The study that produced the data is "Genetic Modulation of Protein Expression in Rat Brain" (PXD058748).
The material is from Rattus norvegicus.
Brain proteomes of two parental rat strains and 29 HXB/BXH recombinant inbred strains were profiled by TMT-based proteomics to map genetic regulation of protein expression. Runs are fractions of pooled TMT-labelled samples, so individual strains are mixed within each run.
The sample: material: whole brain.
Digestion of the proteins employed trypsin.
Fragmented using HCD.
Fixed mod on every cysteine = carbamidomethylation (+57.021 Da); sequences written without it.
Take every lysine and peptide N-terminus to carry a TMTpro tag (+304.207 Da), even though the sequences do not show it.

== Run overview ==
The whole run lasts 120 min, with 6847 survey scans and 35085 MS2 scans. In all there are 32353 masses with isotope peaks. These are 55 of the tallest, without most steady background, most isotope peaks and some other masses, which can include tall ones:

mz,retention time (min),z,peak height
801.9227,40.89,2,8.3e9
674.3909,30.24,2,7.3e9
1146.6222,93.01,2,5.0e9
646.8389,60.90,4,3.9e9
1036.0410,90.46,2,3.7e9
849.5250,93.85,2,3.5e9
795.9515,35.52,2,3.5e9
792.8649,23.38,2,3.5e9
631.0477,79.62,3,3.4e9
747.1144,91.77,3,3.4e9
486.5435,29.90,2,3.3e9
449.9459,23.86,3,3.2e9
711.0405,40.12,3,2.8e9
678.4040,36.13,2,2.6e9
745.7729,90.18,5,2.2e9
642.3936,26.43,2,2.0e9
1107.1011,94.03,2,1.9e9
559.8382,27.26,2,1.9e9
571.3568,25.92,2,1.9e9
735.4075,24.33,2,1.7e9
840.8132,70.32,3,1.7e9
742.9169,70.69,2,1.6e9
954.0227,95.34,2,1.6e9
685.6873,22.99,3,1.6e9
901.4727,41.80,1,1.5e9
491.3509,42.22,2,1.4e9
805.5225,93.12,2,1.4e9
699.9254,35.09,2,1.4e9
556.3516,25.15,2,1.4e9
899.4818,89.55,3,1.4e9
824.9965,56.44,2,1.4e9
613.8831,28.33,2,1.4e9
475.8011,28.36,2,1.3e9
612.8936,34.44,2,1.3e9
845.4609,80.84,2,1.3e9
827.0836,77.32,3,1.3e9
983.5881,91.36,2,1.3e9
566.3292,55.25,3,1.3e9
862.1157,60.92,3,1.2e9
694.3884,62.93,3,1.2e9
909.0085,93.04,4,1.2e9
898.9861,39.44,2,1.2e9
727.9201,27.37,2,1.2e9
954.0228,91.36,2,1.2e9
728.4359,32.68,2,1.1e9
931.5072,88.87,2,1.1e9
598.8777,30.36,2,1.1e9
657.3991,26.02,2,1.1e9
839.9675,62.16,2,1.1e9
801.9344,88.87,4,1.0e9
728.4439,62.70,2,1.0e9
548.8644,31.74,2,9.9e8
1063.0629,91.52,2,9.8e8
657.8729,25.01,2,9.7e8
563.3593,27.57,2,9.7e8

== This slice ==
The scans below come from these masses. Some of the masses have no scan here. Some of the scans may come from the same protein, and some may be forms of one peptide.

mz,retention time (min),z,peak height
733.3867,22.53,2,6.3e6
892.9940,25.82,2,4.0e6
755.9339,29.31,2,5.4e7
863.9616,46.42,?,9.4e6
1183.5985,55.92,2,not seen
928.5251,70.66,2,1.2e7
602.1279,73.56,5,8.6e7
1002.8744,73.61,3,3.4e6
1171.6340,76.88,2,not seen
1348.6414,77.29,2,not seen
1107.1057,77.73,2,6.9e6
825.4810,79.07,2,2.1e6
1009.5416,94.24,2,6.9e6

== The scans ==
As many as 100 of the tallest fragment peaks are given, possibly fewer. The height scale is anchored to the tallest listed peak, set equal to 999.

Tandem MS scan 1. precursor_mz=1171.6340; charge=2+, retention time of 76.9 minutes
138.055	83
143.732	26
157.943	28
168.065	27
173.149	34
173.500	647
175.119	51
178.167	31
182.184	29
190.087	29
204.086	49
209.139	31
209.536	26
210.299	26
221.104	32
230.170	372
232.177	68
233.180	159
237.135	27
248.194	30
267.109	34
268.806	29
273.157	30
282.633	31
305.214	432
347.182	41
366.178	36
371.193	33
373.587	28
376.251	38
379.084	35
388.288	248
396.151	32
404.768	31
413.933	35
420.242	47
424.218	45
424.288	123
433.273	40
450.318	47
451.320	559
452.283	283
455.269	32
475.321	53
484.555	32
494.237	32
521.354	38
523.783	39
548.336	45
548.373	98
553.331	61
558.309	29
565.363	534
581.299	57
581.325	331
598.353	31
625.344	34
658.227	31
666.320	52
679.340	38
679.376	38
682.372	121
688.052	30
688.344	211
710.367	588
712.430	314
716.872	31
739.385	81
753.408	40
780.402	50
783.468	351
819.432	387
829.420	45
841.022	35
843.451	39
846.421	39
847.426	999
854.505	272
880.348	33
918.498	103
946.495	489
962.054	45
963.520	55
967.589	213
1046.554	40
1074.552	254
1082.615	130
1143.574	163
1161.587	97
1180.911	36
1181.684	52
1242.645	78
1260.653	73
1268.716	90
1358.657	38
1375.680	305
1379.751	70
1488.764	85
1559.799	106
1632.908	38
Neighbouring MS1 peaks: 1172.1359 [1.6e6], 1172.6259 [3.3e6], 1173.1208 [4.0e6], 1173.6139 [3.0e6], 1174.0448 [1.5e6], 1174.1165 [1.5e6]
Matched peaks: HV-CO internal (209.139), HV internal (237.135), EH internal (267.109), cleaved tag (305.214), EHV internal (366.178), DIAA internal (371.193), EEH internal (396.151), a1 (424.288), y1 (451.320), b1 (452.283), EHVQ internal (494.237), y2-NH3 (548.336), a2 (553.331), y2 (565.363), b7 2+ (581.299), b2 (581.325), b9-H2O 2+ (679.340), a3 (682.372), b9 2+ (688.344), b3 (710.367), y3 (712.430), b11 2+ (780.402), y4 (783.468), a4 (819.432), b4-H2O (829.420), b4 (847.426), y5 (854.505), a5 (918.498), b5 (946.495), y6 (967.589), a6 (1046.554), b6 (1074.552), y7 (1082.615), b7-H2O (1143.574), b7 (1161.587), y8 (1181.684), b8-H2O (1242.645), b8 (1260.653), y9 (1268.716), b9-NH3 (1358.657), b9 (1375.680), y10-NH3 (1379.751), b10 (1488.764), b11 (1559.799), y12 (1632.908)
Proposed peptide: FEEHVQSVDIAAFNK 99%

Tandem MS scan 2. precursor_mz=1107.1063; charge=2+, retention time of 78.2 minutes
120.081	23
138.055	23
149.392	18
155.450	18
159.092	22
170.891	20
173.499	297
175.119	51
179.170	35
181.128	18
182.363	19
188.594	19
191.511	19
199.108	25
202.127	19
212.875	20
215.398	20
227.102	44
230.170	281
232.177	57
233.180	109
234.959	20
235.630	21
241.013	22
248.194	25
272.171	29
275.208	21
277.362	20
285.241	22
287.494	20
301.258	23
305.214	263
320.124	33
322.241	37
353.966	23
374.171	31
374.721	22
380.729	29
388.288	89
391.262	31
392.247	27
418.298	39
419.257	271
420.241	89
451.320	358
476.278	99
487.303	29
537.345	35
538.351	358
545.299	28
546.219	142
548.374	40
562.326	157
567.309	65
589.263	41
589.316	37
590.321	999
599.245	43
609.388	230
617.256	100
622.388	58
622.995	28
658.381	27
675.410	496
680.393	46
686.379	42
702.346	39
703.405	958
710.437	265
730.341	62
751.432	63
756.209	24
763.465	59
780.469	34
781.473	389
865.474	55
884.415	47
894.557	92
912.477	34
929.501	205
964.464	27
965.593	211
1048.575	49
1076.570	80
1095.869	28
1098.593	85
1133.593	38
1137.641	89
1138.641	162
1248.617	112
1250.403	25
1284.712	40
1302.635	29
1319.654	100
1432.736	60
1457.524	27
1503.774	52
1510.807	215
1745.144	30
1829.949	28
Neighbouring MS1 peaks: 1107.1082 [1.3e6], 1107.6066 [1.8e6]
Matched peaks: imm F (120.081), PE-CO internal (199.108), PE internal (227.102), cleaved tag (305.214), FGD internal (320.124), PEF internal (374.171), a1 (391.262), b1 (419.257), y1 (451.320), b2 (476.278), y2 (538.351), PEFGD internal (546.219), a3 (562.326), b3 (590.321), y3 (609.388), PEFGDA internal (617.256), a4 (675.410), b4-NH3 (686.379), b4 (703.405), y4 (710.437), y5-H2O (763.465), y5 (781.473), y6 (894.557), b6-NH3 (912.477), b6 (929.501), y7 (965.593), a7 (1048.575), b7 (1076.570), precursor-NH3 2+ (1098.593), b8 (1133.593), y9 (1137.641), b9 (1248.617), y10 (1284.712), b10-NH3 (1302.635), b10 (1319.654), b11 (1432.736), b12 (1503.774), y12 (1510.807)
Proposed peptide: NGNLPEFGDAIATASK 99%

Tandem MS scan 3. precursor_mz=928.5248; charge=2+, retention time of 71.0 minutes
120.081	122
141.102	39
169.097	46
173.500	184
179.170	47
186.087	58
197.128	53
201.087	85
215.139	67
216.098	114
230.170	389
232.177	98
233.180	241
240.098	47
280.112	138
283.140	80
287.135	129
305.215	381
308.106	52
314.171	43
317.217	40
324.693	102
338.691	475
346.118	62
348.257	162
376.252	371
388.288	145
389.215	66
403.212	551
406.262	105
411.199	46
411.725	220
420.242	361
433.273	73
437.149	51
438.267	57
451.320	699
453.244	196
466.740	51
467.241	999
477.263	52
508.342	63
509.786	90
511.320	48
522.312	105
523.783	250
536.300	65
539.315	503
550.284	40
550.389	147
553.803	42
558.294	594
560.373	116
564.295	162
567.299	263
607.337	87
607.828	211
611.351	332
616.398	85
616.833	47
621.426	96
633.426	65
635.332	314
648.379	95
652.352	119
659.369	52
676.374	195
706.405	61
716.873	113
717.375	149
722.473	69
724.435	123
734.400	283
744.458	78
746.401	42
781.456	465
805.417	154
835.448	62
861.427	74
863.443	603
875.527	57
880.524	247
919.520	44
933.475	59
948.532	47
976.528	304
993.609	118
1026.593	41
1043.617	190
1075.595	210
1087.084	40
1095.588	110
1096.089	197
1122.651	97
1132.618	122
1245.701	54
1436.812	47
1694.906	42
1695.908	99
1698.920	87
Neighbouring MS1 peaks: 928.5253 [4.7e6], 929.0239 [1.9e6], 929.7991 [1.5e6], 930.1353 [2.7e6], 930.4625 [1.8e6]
Matched peaks: GSA internal (216.098), cleaved tag (305.215), b1 (420.242), y1 (451.320), b2 (477.263), a3 (536.300), b3 (564.295), a4 (607.337), y2 (611.351), b4 (635.332), a5 (706.405), y3 (724.435), b5 (734.400), y4 (781.456), a6 (835.448), b6 (863.443), y5 (880.524), precursor-H2O 2+ (919.520), a7 (948.532), b7 (976.528), y6 (993.609), b8 (1075.595), y7 (1122.651), b9 (1132.618), b10 (1245.701), y11 (1436.812)
Proposed peptide: DGSAVEIVGLCK 99%

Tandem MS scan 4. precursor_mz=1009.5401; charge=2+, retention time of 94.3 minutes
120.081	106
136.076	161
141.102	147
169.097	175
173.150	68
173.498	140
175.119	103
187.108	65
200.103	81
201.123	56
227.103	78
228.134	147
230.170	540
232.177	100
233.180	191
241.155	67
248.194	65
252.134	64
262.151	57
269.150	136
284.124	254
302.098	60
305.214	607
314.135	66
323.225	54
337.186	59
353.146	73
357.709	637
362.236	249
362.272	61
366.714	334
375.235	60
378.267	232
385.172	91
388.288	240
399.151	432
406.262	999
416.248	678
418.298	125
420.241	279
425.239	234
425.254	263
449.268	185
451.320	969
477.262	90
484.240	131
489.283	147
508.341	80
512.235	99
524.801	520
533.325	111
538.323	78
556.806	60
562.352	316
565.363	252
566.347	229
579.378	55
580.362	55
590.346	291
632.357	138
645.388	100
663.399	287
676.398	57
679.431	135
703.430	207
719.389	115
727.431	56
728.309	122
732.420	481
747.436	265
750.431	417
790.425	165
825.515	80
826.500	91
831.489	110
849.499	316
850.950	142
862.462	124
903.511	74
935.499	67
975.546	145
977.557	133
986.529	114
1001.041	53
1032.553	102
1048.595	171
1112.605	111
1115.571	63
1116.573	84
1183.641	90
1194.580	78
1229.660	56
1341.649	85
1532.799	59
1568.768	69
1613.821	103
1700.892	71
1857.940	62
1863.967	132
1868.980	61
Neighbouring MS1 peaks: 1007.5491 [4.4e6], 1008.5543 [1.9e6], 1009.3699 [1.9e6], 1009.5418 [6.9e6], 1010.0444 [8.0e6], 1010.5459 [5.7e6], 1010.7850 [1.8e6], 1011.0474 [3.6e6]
Matched peaks: imm F (120.081), cleaved tag (305.214), PES internal (314.135), a1 (378.267), PESA internal (385.172), b1 (406.262), y1 (451.320), y2 (566.347), b3 (632.357), y3 (679.431), b4 (719.389), b5 (790.425), y4 (826.500), b6 (903.511), y5 (986.529), b7 (1032.553), y6 (1115.571), y6 M+1 (1116.573)
Proposed peptide: TPESALECFLDK 99%

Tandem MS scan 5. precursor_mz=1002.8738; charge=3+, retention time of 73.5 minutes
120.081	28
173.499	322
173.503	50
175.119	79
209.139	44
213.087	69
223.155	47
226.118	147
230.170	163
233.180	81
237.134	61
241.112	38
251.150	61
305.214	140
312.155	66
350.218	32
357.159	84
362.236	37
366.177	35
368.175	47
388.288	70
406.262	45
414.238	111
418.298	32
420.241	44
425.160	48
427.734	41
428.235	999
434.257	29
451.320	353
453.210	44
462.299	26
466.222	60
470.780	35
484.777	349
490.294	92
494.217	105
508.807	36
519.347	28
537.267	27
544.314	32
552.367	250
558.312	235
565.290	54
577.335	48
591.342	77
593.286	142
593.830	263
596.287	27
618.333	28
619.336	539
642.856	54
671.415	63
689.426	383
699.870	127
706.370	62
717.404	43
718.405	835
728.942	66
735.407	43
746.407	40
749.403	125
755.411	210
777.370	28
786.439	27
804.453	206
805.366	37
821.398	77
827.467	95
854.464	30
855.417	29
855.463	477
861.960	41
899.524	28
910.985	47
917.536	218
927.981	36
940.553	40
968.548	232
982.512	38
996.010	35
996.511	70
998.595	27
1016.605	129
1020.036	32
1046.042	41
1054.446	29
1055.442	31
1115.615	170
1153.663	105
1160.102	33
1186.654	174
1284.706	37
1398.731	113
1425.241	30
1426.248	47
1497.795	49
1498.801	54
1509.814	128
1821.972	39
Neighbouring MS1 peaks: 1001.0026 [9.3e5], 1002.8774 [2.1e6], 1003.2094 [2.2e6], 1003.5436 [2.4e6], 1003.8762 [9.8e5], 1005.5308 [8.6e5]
Matched peaks: imm F (120.081), VH-CO internal (209.139), PD internal (213.087), HI-CO internal (223.155), PQ internal (226.118), VH internal (237.134), HI internal (251.150), cleaved tag (305.214), PDV internal (312.155), VHI internal (350.218), PQM internal (357.159), b1 (362.236), EVH internal (366.177), MHV internal (368.175), b6 2+ (428.235), y1 (451.320), a3 (462.299), b7 2+ (484.777), b3 (490.294), PQMH internal (494.217), y6 2+ (508.807), PDVPQ internal (537.267), y2 (552.367), b8 2+ (558.312), y7 2+ (577.335), a4 (591.342), PQMHV internal (593.286), b9 2+ (593.830), b4 (619.336), y8 2+ (642.856), y3-H2O (671.415), y3 (689.426), b11 2+ (699.870), PQMHVI internal (706.370), b5 (718.405), y10-H2O 2+ (746.407), b12 2+ (749.403), y10 2+ (755.411), y4-H2O (786.439), y4 (804.453), a6 (827.467), b6 (855.463), b14 2+ (861.960), y5-H2O (899.524), y13 2+ (910.985), y5 (917.536), a7 (940.553), b7 (968.548), b16 2+ (996.010), b16 2+ M+1 (996.511), y6-H2O (998.595), y6 (1016.605), y15 2+ (1020.036), b8 (1115.615), y7 (1153.663), b9 (1186.654), y8 (1284.706), b11 (1398.731), b12 (1497.795), b12 M+1 (1498.801), y10 (1509.814)
Proposed peptide: GGAEVHIFAPDVPQMHVIDHTK 99%

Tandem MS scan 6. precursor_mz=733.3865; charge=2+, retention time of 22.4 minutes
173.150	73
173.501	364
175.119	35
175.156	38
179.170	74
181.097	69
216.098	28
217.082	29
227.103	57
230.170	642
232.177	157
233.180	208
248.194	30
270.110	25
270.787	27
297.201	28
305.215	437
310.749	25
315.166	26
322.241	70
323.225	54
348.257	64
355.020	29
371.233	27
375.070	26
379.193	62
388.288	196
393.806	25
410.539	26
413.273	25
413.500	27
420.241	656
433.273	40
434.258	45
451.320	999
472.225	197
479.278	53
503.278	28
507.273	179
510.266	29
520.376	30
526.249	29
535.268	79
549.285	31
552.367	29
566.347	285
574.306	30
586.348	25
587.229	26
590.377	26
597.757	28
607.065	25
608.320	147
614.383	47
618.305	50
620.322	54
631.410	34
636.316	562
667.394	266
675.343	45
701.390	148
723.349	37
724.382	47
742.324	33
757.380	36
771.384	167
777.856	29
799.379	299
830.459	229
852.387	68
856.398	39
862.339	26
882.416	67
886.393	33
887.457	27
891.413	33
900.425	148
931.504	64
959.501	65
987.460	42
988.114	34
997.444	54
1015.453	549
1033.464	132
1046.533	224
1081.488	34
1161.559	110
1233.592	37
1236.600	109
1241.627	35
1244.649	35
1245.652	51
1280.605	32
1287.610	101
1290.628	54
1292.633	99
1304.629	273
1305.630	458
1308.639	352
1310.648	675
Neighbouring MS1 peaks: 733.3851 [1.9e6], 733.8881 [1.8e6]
Matched peaks: cleaved tag (305.215), b1 (420.241), y1 (451.320), a2 (507.273), b2 (535.268), a3 (608.320), y2 (614.383), b3-H2O (618.305), b3 (636.316), b4 (723.349), precursor-H2O 2+ (724.382), y4 (830.459), b5 (852.387), y5 (931.504), a6 (987.460), b6-H2O (997.444), b6 (1015.453), y6 (1046.533)
Proposed peptide: DDTSEYK 98%

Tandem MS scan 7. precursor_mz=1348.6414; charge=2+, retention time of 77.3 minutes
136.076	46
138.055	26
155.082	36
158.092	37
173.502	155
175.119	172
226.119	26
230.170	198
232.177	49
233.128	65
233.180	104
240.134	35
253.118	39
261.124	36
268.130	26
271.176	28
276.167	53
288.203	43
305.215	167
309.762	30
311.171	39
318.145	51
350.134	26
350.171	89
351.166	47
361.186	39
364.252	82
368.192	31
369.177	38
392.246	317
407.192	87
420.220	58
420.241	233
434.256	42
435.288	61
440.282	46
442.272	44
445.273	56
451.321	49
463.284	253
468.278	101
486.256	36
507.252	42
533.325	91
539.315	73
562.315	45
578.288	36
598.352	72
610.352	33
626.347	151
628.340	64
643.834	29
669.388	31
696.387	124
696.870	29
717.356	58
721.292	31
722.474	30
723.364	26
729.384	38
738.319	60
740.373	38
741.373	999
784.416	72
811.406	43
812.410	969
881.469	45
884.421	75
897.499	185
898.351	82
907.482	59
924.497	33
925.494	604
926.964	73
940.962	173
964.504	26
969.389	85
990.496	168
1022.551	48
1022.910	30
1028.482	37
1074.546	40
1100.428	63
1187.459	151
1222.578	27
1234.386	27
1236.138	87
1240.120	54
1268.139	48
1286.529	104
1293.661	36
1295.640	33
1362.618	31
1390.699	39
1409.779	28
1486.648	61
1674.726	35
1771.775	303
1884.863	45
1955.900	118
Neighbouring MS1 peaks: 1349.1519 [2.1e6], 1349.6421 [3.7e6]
Matched peaks: imm Y (136.076), y1-NH3 (158.092), y1 (175.119), y2 (276.167), cleaved tag (305.215), AYD internal (350.134), a1 (364.252), b1 (392.246), y4 (420.220), a2 (435.288), b2-H2O (445.273), b2 (463.284), PSTTV internal (486.256), y5 (507.252), y6 (578.288), a3 (598.352), b3 (626.347), y7-NH3 (721.292), b4-H2O (723.364), y7 (738.319), b4 (741.373), a5 (784.416), b5 (812.410), a6 (897.499), y8 (898.351), b6-H2O (907.482), b6 (925.494), y9 (969.389), b7 (1022.551), y10 (1100.428), y11 (1187.459), y12 (1286.529), b10-H2O (1293.661), y14 (1486.648), y16 (1674.726), y17 (1771.775), y18 (1884.863), y19 (1955.900)
Proposed peptide: SAYDALPSTTVVSMACCASGSTR 99%

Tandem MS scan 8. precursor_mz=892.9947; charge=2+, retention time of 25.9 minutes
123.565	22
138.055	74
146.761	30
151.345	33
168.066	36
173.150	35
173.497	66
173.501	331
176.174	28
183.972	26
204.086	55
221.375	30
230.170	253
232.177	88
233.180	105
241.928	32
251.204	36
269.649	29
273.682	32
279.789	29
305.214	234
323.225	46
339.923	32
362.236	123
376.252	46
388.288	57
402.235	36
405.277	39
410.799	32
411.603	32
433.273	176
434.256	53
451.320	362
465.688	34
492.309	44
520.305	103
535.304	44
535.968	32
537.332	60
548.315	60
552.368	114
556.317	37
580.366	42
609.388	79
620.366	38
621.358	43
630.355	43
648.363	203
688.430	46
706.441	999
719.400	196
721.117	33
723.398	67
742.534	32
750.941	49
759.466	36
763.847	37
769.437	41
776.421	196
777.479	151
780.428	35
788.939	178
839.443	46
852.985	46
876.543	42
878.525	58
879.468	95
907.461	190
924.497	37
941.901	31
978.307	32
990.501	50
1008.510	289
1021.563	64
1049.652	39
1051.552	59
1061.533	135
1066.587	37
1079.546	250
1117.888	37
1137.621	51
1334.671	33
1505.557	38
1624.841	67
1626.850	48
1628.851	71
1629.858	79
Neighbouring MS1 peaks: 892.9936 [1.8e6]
Matched peaks: cleaved tag (305.214), b1 (362.236), a2 (405.277), b2 (433.273), y1 (451.320), a3 (492.309), b3 (520.305), y2 (552.368), y3 (609.388), a4 (620.366), b4-H2O (630.355), b4 (648.363), y4-H2O (688.430), y4 (706.441), b5 (719.400), y5-H2O (759.466), b6 (776.421), y5 (777.479), y6 (878.525), a7 (879.468), b7 (907.461), b8-H2O (990.501), b8 (1008.510), a9 (1051.552), b9-H2O (1061.533), y8 (1066.587), b9 (1079.546), y9 (1137.621), b12 (1334.671)
Proposed peptide: GASQAGMTAPGTK 99%

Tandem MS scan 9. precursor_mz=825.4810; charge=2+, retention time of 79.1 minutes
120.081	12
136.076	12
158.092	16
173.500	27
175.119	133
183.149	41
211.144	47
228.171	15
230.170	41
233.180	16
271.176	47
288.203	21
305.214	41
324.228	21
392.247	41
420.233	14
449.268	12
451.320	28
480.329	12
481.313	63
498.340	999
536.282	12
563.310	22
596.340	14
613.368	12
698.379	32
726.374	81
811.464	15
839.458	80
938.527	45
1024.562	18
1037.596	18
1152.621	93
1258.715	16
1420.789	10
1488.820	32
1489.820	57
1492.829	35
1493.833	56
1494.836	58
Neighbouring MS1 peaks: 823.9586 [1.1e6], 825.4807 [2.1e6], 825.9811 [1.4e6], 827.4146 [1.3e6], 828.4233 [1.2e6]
Matched peaks: imm Y (136.076), y1-NH3 (158.092), y1 (175.119), PI-CO internal (183.149), PI internal (211.144), y2-NH3 (271.176), y2 (288.203), cleaved tag (305.214), PIL internal (324.228), b1 (392.247), b2 (449.268), y4-H2O (480.329), y4-NH3 (481.313), y4 (498.340), b4 (563.310), y5-NH3 (596.340), y5 (613.368), a5 (698.379), b5 (726.374), a6 (811.464), b6 (839.458), b7 (938.527), b8 (1037.596), b9 (1152.621), y12 (1258.715)
Proposed peptide: SGGGYIVVDPILR 99%

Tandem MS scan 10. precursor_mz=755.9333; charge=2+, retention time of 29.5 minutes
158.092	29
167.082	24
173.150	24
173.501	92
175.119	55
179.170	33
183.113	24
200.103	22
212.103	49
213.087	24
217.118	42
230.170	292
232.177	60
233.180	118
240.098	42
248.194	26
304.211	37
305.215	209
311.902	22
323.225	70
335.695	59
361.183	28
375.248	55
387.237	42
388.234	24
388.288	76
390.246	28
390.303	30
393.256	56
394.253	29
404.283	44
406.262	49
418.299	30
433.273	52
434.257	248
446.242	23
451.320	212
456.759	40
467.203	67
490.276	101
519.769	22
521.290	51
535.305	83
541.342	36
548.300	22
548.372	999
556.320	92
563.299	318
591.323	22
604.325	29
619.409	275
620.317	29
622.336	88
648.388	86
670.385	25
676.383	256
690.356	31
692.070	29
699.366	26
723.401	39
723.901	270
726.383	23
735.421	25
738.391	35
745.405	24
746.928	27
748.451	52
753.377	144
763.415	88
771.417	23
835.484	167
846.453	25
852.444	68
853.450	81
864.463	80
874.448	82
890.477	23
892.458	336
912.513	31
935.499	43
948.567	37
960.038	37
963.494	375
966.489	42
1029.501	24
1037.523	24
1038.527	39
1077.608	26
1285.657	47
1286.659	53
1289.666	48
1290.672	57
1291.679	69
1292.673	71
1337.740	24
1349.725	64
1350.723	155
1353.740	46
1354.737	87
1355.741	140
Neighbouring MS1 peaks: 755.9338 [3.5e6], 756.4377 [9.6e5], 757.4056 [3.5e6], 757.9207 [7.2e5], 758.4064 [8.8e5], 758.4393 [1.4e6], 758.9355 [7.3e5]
Matched peaks: cleaved tag (305.215), a1 (406.262), b1 (434.257), y1 (451.320), a2 (535.305), y2 (548.372), b2 (563.299), y3 (619.409), a3 (648.388), b3 (676.383), a4 (735.421), b4-H2O (745.405), precursor-H2O 2+ (746.928), y4 (748.451), b4 (763.415), y5 (835.484), a5 (864.463), b5-H2O (874.448), b5 (892.458), a6 (935.499), y6 (948.567), b6 (963.494), y7 (1077.608)
Proposed peptide: EEISEAPK 99%

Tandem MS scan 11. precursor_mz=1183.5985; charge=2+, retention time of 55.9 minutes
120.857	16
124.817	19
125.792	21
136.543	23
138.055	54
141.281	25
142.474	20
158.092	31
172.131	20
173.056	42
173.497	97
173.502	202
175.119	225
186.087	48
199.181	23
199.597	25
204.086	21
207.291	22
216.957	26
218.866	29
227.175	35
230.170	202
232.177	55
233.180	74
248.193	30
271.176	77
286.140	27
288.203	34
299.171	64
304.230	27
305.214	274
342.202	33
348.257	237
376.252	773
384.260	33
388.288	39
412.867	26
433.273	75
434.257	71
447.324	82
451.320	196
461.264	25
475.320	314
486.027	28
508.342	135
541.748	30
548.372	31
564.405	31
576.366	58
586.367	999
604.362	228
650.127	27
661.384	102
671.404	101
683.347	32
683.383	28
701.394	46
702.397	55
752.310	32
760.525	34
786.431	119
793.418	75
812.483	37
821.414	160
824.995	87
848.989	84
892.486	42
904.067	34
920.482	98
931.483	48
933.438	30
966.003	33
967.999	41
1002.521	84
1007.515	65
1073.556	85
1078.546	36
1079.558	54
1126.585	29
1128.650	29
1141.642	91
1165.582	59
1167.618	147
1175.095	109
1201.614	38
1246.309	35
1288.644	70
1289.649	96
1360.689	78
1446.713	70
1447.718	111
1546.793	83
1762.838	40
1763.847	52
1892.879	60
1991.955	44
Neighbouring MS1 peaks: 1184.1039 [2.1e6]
Matched peaks: y1-NH3 (158.092), DG internal (173.056), y1 (175.119), GQ internal (186.087), LL-CO internal (199.181), LL internal (227.175), y2-NH3 (271.176), VEG internal (286.140), y2 (288.203), GQL internal (299.171), cleaved tag (305.214), a1 (348.257), b1 (376.252), y3-NH3 (384.260), a2 (447.324), b2 (475.320), a3 (576.366), y5 (586.367), b3 (604.362), b4 (661.384), y6-H2O (683.383), y6 (701.394), a5 (793.418), b5 (821.414), a6 (892.486), b6 (920.482), y8 (931.483), y9 (1002.521), b7 (1007.515), y10 (1073.556), b8 (1078.546), b9 (1165.582), precursor-NH3 2+ (1175.095), y11 (1201.614), y12 (1288.644), y12 M+1 (1289.649), y14 (1446.713), y14 M+1 (1447.718), y17 (1762.838), y17 M+1 (1763.847)
Proposed peptide: AVEGCVSASQAATEDGQLLR 99%

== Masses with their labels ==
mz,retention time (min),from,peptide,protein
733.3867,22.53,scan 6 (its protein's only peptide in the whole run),DDTSEYK,Sos1 (rests on one peptide)
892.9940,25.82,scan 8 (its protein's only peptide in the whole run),GASQAGMTAPGTK,Cnn1 (rests on one peptide)
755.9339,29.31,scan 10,EEISEAPK,Smarcc2
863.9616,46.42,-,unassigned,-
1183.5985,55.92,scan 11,AVEGCVSASQAATEDGQLLR,Tln1
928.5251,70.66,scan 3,DGSAVEIVGLCK,Agl
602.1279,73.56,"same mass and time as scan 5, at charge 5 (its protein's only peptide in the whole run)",GGAEVHIFAPDVPQMHVIDHTK,"ES1 protein homolog, mitochondrial (P56571) (rests on one peptide)"
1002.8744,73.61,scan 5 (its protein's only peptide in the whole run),GGAEVHIFAPDVPQMHVIDHTK,"ES1 protein homolog, mitochondrial (P56571) (rests on one peptide)"
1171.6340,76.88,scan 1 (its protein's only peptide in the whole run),FEEHVQSVDIAAFNK,Eef1d (or a close relative) (rests on one peptide)
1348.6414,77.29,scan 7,SAYDALPSTTVVSMACCASGSTR,Agl
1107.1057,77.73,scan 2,NGNLPEFGDAIATASK,Tln1
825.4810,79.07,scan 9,SGGGYIVVDPILR,Agl
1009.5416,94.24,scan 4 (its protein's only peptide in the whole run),TPESALECFLDK,Pde8b (rests on one peptide)

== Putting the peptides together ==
- Scans 2 and 11: 2 peptides of Talin 1 (Tln1, G3V852). These scans cover residues 795-814 and 1465-1480 of its 2590 residues.
- Scans 3, 7 and 9: 3 peptides of Glycogen debranching enzyme (Agl, A6HVA9). These scans cover residues 102-114, 636-658 and 1280-1291 of its 1532 residues.